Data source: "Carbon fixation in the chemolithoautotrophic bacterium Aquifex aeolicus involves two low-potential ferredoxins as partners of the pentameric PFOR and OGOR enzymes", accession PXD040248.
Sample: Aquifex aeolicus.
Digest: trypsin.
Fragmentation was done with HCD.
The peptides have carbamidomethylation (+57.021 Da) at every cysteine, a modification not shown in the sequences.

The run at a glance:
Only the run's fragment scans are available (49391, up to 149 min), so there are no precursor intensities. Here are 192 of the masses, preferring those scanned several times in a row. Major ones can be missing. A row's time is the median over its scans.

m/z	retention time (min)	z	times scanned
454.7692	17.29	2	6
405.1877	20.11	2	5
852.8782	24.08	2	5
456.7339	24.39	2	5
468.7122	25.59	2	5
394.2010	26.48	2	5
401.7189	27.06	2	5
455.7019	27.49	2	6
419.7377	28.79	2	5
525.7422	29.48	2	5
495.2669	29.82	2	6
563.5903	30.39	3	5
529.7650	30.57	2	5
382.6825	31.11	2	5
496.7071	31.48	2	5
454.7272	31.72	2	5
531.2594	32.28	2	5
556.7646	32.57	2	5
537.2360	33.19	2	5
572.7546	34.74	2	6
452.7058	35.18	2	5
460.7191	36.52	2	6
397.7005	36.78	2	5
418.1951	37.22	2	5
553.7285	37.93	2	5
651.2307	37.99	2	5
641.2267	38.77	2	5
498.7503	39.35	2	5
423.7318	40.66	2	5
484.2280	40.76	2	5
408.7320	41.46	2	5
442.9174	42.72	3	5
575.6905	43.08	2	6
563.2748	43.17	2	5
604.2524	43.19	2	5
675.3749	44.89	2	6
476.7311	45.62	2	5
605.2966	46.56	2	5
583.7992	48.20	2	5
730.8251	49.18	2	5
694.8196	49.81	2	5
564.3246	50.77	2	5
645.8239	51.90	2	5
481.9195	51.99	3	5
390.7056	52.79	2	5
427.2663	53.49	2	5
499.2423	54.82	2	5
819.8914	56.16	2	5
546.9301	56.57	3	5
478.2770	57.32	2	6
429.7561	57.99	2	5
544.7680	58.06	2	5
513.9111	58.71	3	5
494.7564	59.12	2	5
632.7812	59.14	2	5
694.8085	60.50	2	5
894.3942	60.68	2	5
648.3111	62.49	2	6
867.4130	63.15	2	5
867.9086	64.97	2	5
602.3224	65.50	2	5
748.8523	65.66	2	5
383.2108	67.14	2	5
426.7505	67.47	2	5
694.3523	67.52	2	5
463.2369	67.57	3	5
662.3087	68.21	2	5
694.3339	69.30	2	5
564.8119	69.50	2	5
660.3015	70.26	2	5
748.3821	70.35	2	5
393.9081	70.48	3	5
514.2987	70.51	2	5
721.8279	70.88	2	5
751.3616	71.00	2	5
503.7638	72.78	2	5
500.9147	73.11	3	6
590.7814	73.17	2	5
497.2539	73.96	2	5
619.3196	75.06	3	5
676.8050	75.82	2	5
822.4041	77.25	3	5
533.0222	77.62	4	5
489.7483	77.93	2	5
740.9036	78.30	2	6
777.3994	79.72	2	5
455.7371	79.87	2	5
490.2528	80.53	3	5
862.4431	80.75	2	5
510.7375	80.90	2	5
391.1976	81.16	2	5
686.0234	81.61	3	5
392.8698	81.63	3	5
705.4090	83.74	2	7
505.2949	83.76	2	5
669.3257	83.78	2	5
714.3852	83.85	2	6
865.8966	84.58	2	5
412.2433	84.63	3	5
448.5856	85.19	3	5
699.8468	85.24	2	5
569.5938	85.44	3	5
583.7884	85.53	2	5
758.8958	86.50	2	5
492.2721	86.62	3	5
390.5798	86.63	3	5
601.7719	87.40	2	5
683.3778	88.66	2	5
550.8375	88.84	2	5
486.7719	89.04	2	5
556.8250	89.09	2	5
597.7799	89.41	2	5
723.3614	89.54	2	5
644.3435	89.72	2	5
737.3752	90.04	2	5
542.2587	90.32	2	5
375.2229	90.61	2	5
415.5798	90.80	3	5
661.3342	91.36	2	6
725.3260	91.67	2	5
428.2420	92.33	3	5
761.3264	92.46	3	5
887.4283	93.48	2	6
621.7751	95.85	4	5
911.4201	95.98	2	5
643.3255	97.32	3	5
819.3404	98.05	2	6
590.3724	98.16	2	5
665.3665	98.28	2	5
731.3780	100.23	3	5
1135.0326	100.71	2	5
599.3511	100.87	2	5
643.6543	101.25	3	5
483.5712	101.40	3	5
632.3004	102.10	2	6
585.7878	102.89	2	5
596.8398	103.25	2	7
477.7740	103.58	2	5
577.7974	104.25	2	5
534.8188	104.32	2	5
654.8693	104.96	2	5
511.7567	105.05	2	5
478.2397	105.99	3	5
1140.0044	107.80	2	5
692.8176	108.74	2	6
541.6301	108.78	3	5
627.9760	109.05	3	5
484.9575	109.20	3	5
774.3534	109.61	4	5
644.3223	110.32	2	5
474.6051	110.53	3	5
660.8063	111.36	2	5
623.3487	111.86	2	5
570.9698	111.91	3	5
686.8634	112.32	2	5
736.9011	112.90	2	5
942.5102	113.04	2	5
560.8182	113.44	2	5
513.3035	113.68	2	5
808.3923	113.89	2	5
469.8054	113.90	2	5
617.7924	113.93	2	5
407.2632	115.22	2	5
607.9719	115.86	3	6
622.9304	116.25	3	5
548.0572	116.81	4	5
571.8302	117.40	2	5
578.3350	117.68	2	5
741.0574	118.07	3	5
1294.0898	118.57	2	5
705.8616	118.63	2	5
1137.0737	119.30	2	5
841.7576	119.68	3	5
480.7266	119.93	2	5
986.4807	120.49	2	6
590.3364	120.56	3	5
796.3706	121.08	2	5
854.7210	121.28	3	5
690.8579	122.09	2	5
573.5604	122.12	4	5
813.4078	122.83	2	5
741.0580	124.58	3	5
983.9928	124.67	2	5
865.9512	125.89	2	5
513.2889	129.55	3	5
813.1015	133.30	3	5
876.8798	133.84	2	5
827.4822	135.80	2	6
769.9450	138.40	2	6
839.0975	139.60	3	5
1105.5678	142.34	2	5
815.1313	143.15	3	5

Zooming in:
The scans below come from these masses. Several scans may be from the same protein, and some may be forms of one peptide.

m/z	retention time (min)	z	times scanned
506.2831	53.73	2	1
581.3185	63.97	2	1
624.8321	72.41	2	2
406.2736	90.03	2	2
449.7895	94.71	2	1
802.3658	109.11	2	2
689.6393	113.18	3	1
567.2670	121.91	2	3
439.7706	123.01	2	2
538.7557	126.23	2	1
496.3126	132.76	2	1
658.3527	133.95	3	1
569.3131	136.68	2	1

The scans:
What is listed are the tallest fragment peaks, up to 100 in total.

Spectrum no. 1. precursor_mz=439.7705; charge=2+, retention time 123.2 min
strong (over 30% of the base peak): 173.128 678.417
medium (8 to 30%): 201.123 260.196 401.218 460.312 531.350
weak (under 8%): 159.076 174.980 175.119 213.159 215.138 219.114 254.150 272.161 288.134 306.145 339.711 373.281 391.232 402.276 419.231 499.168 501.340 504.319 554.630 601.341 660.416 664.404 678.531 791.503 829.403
Assigned peaks:
mz,ion
260.196,y2
373.281,y3
460.312,y4
531.350,y5
678.417,y6
339.711,y6^2
791.503,y7
201.123,b2
419.231,b4
401.218,b4-H2O
173.128,a2
391.232,a4
159.076,internal-AS
219.114,internal-FA
254.150,internal-ASL-H2O
272.161,internal-ASL
288.134,internal-FAS-H2O
306.145,internal-FAS
Match: SIFASLLK
P(correct): 99%
Other candidates: -

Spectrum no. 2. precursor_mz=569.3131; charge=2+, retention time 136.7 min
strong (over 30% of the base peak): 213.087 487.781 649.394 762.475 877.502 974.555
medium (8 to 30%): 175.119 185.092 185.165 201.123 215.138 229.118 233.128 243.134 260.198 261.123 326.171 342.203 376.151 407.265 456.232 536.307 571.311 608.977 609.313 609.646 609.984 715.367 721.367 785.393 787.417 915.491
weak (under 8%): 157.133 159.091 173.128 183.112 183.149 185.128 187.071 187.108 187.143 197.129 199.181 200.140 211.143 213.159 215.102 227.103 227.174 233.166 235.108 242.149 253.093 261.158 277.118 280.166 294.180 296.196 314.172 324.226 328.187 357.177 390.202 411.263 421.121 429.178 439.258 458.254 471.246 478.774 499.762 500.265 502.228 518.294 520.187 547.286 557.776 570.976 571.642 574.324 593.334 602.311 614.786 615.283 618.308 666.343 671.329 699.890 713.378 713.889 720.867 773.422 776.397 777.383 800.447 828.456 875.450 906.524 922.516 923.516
Assigned peaks:
mz,ion
260.198,y2
407.265,y3
536.307,y4
649.394,y5
762.475,y6
877.502,y7
439.258,y7^2
974.555,y8
487.781,y8^2
261.123,b2
376.151,b3
518.294,y4-H2O
478.774,y8-H2O^2
233.128,a2
326.171,internal-PDL
342.203,internal-DLI
390.202,internal-IEF
471.246,internal-DLIE
715.367,internal-PDLIEF
Match: YPDLIEFLK
P(correct): 99%
Other candidates: -

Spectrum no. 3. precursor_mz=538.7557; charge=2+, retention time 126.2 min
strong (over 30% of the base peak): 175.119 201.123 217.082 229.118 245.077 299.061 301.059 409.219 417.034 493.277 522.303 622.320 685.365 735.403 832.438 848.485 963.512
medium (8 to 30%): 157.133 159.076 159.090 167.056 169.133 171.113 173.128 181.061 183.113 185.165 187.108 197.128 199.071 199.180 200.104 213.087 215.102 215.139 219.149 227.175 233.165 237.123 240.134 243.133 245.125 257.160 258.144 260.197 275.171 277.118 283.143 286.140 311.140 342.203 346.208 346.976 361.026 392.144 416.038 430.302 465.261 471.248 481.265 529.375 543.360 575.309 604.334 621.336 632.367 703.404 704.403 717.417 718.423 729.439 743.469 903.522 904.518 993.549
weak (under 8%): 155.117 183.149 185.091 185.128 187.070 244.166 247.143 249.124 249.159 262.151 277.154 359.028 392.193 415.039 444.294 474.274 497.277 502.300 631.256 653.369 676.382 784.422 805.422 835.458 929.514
Assigned peaks:
mz,ion
175.119,y1
262.151,y2
409.219,y3
522.303,y4
685.365,y5
832.438,y6
245.077,b2
392.144,b3
245.125,y2-NH3
392.193,y3-NH3
217.082,a2
Match: DEFYLFSR
P(correct): 99%
Other candidates: -

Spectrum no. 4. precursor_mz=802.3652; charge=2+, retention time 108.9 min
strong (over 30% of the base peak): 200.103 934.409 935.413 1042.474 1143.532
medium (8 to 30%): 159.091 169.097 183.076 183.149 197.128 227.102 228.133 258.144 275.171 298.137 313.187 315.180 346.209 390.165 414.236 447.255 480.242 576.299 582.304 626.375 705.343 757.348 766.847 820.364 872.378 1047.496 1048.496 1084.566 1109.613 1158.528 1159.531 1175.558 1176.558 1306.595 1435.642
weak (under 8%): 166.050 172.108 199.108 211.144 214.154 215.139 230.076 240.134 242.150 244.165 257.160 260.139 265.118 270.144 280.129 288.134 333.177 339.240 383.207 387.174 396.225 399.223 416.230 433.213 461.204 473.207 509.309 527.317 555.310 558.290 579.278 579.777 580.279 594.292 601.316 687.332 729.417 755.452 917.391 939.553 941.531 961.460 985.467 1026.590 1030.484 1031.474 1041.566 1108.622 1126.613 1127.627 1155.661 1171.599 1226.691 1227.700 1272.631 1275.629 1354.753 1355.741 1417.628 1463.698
Assigned peaks:
mz,ion
333.177,y3
480.242,y4
594.292,y5
757.348,y6
872.378,y7
985.467,y8
1042.474,y9
1143.532,y10
1306.595,y11
1435.642,y12
766.847,y13^2
169.097,b2
298.137,b3
461.204,b4
258.144,y2-H2O
1417.628,y12-H2O
280.129,b3-H2O
270.144,a3
390.165,internal-PEY
Match: APEYTGLDYNFGEK
P(correct): 99%
Other candidates: -

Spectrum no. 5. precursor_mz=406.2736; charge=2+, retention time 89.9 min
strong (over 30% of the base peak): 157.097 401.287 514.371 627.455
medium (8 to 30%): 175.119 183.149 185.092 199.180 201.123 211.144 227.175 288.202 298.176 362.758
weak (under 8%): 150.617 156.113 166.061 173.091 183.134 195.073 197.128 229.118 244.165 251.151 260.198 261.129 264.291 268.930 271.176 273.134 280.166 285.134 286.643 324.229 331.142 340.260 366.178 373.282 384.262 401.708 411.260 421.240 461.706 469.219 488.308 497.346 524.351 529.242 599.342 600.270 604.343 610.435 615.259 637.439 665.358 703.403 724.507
Assigned peaks:
mz,ion
175.119,y1
288.202,y2
401.287,y3
514.371,y4
627.455,y5
724.507,y6
362.758,y6^2
185.092,b2
298.176,b3
411.260,b4
271.176,y2-NH3
384.262,y3-NH3
497.346,y4-NH3
280.166,b3-H2O
157.097,a2
183.149,internal-PI-CO
199.180,internal-IL-CO
211.144,internal-PI
227.175,internal-IL
324.229,internal-PIL
340.260,internal-ILI
Match: SPILILR
P(correct): 99%
Other candidates: -

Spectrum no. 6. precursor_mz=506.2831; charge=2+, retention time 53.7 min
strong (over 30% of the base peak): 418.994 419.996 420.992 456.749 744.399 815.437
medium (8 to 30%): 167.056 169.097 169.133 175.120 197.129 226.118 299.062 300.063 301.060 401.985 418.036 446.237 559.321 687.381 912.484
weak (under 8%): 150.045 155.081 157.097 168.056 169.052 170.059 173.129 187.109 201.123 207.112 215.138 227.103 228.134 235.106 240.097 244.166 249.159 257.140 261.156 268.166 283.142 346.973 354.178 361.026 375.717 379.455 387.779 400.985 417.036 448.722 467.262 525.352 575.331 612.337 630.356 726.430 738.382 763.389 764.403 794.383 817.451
Assigned peaks:
mz,ion
175.120,y1
446.237,y4
559.321,y5
630.356,y6
687.381,y7
744.399,y8
815.437,y9
912.484,y10
456.749,y10^2
197.129,b2
268.166,b3
169.133,a2
157.097,internal-GV
169.097,internal-PA
226.118,internal-PAG
283.142,internal-PAGG
354.178,internal-PAGGA
467.262,internal-PAGGAL
Match: VPAGGALGVDR
P(correct): 99%
Other candidates: -

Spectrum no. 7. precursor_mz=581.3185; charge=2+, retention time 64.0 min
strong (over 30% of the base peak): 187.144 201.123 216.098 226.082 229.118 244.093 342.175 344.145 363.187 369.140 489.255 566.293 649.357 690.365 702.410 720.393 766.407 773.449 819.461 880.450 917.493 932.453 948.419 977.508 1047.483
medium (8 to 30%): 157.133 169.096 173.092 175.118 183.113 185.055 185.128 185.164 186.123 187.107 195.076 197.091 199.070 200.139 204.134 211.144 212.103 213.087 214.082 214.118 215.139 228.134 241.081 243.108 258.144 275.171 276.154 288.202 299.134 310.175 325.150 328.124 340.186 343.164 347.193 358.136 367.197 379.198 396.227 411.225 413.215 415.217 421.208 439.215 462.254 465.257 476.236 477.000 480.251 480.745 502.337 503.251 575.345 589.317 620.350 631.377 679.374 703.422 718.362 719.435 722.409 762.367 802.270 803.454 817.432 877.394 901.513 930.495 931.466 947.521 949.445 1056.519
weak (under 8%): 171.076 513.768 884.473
Assigned peaks:
mz,ion
204.134,y2
275.171,y3
566.293,y5
679.374,y6
340.186,y6^2
766.407,y7
880.450,y8
977.508,y9
489.255,y9^2
185.128,b2
396.227,b4
186.123,y2-H2O
187.107,y2-NH3
258.144,y3-NH3
480.251,y9-H2O^2
480.745,y9-NH3^2
379.198,b4-NH3
157.133,a2
Match: LAPNSIYQAGK
P(correct): 99%
Other candidates: -

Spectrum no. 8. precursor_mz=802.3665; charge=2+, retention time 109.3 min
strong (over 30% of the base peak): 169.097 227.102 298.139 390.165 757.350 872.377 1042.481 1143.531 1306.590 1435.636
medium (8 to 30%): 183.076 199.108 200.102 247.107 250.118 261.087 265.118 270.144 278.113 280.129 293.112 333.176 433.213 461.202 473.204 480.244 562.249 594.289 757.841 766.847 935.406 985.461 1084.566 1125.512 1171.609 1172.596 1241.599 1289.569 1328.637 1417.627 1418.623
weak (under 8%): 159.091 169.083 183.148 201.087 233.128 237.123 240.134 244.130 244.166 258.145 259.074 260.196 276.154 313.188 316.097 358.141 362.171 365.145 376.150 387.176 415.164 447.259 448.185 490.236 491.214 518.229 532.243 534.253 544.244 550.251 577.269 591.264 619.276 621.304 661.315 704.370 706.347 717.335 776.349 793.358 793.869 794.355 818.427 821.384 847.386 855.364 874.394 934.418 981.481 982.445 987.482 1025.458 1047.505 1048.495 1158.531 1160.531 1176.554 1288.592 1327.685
Same precursor as scan 4 and at about the same time. Shared peaks include scan 4's y6, y7, y8, y9, y10, y11, y12 and y13^2.
Assigned peaks:
mz,ion
276.154,y2
333.176,y3
480.244,y4
594.289,y5
757.350,y6
872.377,y7
985.461,y8
1042.481,y9
1143.531,y10
1306.590,y11
1435.636,y12
766.847,y13^2
169.097,b2
298.139,b3
461.202,b4
562.249,b5
619.276,b6
847.386,b8
258.145,y2-H2O
1025.458,y9-NH3
1125.512,y10-H2O
1288.592,y11-H2O
1289.569,y11-NH3
1417.627,y12-H2O
757.841,y13-H2O^2
280.129,b3-H2O
544.244,b5-H2O
270.144,a3
534.253,a5
793.358,parent-H2O^2
199.108,internal-PE-CO
227.102,internal-PE
237.123,internal-YT-CO
247.107,internal-YT-H2O
250.118,internal-YN-CO
265.118,internal-YT
278.113,internal-YN
293.112,internal-EY
390.165,internal-PEY
448.185,internal-NFGE
491.214,internal-PEYT
661.315,internal-PEYTGL
1418.623,y12-H2O isotope
Match: APEYTGLDYNFGEK
P(correct): 99%
Other candidates: -

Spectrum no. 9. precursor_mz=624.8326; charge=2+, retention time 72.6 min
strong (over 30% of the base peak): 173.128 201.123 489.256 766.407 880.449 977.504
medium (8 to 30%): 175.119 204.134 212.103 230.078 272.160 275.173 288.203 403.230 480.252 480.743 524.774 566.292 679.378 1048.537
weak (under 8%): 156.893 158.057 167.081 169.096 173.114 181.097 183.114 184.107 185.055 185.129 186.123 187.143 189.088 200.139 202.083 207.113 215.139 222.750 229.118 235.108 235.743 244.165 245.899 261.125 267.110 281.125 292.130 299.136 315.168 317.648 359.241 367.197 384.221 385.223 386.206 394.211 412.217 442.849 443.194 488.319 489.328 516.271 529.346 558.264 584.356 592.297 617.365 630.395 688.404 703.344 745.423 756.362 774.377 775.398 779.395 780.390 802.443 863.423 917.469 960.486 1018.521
Against scan 7, this peptide measures about 87.03 Da heavier. The peaks in common include that scan's y2, y3, y5, y6, y7, y8, y9 and y9^2. Shifted by that mass: scan 7's b2 to 272.160 (b3 here).
Assigned peaks:
mz,ion
204.134,y2
275.173,y3
403.230,y4
566.292,y5
679.378,y6
766.407,y7
880.449,y8
977.504,y9
489.256,y9^2
1048.537,y10
524.774,y10^2
201.123,b2
272.160,b3
186.123,y2-H2O
386.206,y4-NH3
863.423,y8-NH3
960.486,y9-NH3
480.252,y9-H2O^2
480.743,y9-NH3^2
183.114,b2-H2O
173.128,a2
244.165,a3
169.096,internal-AP
184.107,internal-PN-CO
185.129,internal-LA
202.083,internal-NS
212.103,internal-PN
281.125,internal-PNS-H2O
292.130,internal-YQ
299.136,internal-PNS
315.168,internal-NSI
412.217,internal-PNSI
703.344,internal-PNSIYQ
Match: SLAPNSIYQAGK
P(correct): 99%
Other candidates: -

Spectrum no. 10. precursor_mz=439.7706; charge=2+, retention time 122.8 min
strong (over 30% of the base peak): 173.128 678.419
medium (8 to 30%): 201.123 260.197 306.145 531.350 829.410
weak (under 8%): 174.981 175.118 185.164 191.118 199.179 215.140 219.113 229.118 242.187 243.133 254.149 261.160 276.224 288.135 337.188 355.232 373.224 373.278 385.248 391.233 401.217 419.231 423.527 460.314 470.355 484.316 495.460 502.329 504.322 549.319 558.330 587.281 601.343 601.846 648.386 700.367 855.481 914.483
Same precursor as scan 1 and at about the same time. The peaks in common include that scan's b2, b4, y2, y3, y4, y5 and y6.
Assigned peaks:
mz,ion
260.197,y2
373.278,y3
460.314,y4
531.350,y5
678.419,y6
201.123,b2
419.231,b4
242.187,y2-H2O
401.217,b4-H2O
173.128,a2
391.233,a4
191.118,internal-FA-CO
219.113,internal-FA
261.160,internal-IF
288.135,internal-FAS-H2O
306.145,internal-FAS
385.248,internal-ASLL
Match: SIFASLLK
P(correct): 99%
Other candidates: -

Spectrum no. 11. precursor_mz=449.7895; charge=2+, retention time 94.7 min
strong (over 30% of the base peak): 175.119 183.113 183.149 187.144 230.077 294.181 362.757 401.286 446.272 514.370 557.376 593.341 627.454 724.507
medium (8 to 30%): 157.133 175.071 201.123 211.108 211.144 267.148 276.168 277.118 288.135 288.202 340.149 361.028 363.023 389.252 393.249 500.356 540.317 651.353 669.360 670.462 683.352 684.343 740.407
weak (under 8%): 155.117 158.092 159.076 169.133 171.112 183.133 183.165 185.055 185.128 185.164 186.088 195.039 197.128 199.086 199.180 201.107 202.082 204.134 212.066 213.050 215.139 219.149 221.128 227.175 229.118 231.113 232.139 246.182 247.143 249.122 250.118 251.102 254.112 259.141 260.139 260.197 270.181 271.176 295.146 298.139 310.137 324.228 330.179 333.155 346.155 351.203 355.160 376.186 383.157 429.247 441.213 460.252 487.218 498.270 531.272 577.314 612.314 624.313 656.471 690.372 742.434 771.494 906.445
Relative to scan 5, this peptide measures about 87.03 Da heavier. Shared peaks include scan 5's y1, y2, y3, y4, y5, y6 and y6^2.
Assigned peaks:
mz,ion
175.119,y1
288.202,y2
401.286,y3
514.370,y4
627.454,y5
724.507,y6
362.757,y6^2
175.071,b2
158.092,y1-NH3
271.176,y2-NH3
254.112,b3-H2O
324.228,internal-PIL
Match: SSPILILR
P(correct): 99%
Other candidates: -

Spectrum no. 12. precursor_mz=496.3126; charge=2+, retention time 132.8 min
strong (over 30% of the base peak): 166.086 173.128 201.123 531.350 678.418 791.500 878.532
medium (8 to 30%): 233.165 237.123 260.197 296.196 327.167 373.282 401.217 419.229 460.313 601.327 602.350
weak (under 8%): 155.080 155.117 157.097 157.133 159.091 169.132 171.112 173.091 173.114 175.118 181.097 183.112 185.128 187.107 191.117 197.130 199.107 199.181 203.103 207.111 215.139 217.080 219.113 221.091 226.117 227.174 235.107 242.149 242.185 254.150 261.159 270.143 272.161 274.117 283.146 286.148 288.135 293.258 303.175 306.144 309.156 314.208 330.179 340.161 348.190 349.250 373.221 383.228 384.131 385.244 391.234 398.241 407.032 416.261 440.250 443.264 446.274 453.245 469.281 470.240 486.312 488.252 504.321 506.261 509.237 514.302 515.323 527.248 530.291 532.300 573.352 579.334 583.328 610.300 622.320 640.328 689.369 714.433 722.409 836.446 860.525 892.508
Relative to scan 10, the neutral mass is about 113.08 Da heavier. The peaks in common include that scan's y2, y3, y4, y5 and y6. Shifted by that mass: that scan's b2 to 314.208 (b3 here).
Assigned peaks:
mz,ion
260.197,y2
373.282,y3
460.313,y4
531.350,y5
678.418,y6
791.500,y7
878.532,y8
201.123,b2
314.208,b3
242.185,y2-H2O
860.525,y8-H2O
183.112,b2-H2O
296.196,b3-H2O
443.264,b4-H2O
514.302,b5-H2O
601.327,b6-H2O
173.128,a2
191.117,internal-FA-CO
199.181,internal-LL-CO
219.113,internal-FA
227.174,internal-LL
233.165,internal-IF-CO
254.150,internal-ASL-H2O
261.159,internal-IF
272.161,internal-ASL
288.135,internal-FAS-H2O
306.144,internal-FAS
330.179,internal-SIF-H2O
348.190,internal-SIF
385.244,internal-ASLL
419.229,internal-SIFA
Match: ISIFASLLK
P(correct): 99%
Other candidates: -

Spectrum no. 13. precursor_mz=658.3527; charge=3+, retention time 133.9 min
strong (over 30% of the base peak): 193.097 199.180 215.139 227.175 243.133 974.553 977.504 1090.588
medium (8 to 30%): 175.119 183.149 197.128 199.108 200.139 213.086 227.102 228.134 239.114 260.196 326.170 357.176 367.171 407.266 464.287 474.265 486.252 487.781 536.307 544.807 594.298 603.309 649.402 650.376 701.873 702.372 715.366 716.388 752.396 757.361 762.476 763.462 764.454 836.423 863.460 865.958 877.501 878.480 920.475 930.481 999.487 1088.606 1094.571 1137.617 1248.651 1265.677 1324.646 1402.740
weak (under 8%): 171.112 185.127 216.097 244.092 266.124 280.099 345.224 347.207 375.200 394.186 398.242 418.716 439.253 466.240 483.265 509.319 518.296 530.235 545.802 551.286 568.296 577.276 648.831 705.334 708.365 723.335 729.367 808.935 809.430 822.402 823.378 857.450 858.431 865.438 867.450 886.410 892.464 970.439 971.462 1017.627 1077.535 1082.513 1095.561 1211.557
Against scan 2, this peptide measures about 835.42 Da heavier. The peaks in common include scan 2's y2, y3, y4, y6, y7, y7^2, y8 and y8^2. Shifted by that mass: that scan's b3 to 1211.557 (b10 here).
Assigned peaks:
mz,ion
260.196,y2
407.266,y3
536.307,y4
762.476,y6
877.501,y7
439.253,y7^2
974.553,y8
487.781,y8^2
1137.617,y9
1265.677,y10
1402.740,y11
701.873,y11^2
752.396,y12^2
808.935,y13^2
865.958,y14^2
930.481,y15^2
243.133,b2
357.176,b3
708.365,b6
836.423,b7
418.716,b7^2
999.487,b8
1211.557,b10
1324.646,b11
518.296,y4-H2O
1248.651,y10-NH3
857.450,y14-NH3^2
215.139,a2
326.170,internal-PDL
367.171,internal-THQ
466.240,internal-NITH
530.235,internal-THQY
568.296,internal-PDLIE
715.366,internal-PDLIEF
702.372,y11^2 isotope
809.430,y13^2 isotope
Match: LENITHQYPDLIEFLK
P(correct): 99%
Other candidates: -
Probable second peptide in the scan: LIIGGFIEEGLR [z=2] - y1 175.119, b2 227.175, y3 345.224, y4 474.265, y5 603.309, y6 716.388, y7 863.460, y9 977.504, y10 1090.588

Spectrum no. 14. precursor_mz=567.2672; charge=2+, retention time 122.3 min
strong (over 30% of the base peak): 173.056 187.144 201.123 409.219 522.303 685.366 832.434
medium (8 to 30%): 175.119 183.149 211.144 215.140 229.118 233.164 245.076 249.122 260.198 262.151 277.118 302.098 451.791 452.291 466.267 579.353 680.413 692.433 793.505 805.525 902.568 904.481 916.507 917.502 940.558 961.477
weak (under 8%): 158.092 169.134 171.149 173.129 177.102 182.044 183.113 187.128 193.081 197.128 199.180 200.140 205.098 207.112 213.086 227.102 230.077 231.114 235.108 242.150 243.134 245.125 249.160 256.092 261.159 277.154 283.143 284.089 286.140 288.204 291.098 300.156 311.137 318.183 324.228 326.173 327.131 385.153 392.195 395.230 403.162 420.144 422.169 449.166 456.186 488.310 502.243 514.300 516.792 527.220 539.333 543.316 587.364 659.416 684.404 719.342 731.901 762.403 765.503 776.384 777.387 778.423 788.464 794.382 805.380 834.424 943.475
Against scan 3, this peptide measures about 57.02 Da heavier. The peaks in common include that scan's y1, y2, y3, y4, y5 and y6. Moved by the same mass: scan 3's b2 to 302.098 (b3 here), b3 to 449.166 (b4 here).
Assigned peaks:
mz,ion
175.119,y1
262.151,y2
409.219,y3
522.303,y4
685.366,y5
832.434,y6
961.477,y7
173.056,b2
302.098,b3
449.166,b4
158.092,y1-NH3
245.125,y2-NH3
392.195,y3-NH3
943.475,y7-H2O
284.089,b3-H2O
Match: GDEFYLFSR
P(correct): 99%
Other candidates: -

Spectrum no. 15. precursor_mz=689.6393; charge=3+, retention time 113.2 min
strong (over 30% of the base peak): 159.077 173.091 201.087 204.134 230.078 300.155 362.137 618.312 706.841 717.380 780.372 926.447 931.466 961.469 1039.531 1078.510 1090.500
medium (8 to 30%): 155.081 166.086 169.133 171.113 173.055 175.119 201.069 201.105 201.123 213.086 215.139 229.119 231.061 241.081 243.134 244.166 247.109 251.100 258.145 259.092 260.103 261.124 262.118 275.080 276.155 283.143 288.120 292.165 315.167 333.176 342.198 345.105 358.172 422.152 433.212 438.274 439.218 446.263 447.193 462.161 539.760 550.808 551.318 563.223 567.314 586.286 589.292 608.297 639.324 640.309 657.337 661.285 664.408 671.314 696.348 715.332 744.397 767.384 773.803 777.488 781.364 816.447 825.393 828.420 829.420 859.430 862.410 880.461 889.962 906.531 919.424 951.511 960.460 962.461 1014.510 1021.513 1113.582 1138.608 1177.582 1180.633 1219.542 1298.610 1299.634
Assigned peaks:
mz,ion
438.274,y3
567.314,y4
696.348,y5
825.393,y6
926.447,y7
1039.531,y8
1138.608,y9
1298.610,y10
706.841,y11^2
780.372,y12^2
919.424,y14^2
230.078,b3
345.105,b4
1021.513,y8-H2O
Match: GGDDYFNCVLTEEEYKK
P(correct): 99%
Other candidates: -
Probable second peptide in the scan: AEVM(ox)DVVGDIEGK [z=2] - b2 201.087, y2 204.134, b3 300.155, y3 333.176, y4 446.263, b4 447.193, y6 618.312, b6 661.285, y7 717.380, y8 816.447, y10 1078.510, y11 1177.582

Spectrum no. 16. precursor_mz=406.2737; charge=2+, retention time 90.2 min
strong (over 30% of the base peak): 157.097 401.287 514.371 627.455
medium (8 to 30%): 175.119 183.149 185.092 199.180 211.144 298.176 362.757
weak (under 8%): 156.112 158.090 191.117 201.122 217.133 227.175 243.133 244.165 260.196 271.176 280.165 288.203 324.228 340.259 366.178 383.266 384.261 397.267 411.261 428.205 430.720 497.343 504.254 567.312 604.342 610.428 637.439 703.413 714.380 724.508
Same precursor as scan 5 and at about the same time. Shared peaks include scan 5's b4, y1, y2, y3, y4, y5, y6 and y6^2.
Assigned peaks:
mz,ion
175.119,y1
288.203,y2
401.287,y3
514.371,y4
627.455,y5
724.508,y6
362.757,y6^2
185.092,b2
298.176,b3
411.261,b4
158.090,y1-NH3
271.176,y2-NH3
384.261,y3-NH3
497.343,y4-NH3
610.428,y5-NH3
280.165,b3-H2O
157.097,a2
383.266,a4
397.267,parent-H2O^2
183.149,internal-PI-CO
199.180,internal-IL-CO
211.144,internal-PI
227.175,internal-IL
324.228,internal-PIL
340.259,internal-ILI
Match: SPILILR
P(correct): 99%
Other candidates: -

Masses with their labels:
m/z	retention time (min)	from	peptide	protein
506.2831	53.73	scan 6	VPAGGALGVDR	trmFO
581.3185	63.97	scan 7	LAPNSIYQAGK	lig
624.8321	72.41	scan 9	SLAPNSIYQAGK	lig
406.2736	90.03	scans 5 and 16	SPILILR	lig
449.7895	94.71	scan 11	SSPILILR	lig
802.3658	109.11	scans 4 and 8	APEYTGLDYNFGEK	lig
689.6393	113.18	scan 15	GGDDYFNCVLTEEEYKK	trmFO
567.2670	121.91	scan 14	GDEFYLFSR	lig
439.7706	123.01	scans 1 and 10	SIFASLLK	lig
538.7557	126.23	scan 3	DEFYLFSR	lig
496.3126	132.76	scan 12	ISIFASLLK	lig
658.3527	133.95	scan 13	LENITHQYPDLIEFLK	lig
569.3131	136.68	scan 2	YPDLIEFLK	lig

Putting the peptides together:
- Scans 1, 2, 3, 4, 5, 7, 8, 9, 10, 11, 12, 13, 14 and 16: 11 peptides of Probable DNA ligase (lig, O67398). These scans cover residues 50-63, 134-142, 232-239, 262-270, 272-287 and 404-415 of its 584 residues.
- Scans 6 and 15: 2 peptides of Methylenetetrahydrofolate--tRNA-(uracil-5-)-methyltransferase TrmFO (trmFO, O66913). These scans cover residues 88-98 and 185-201 of its 445 residues.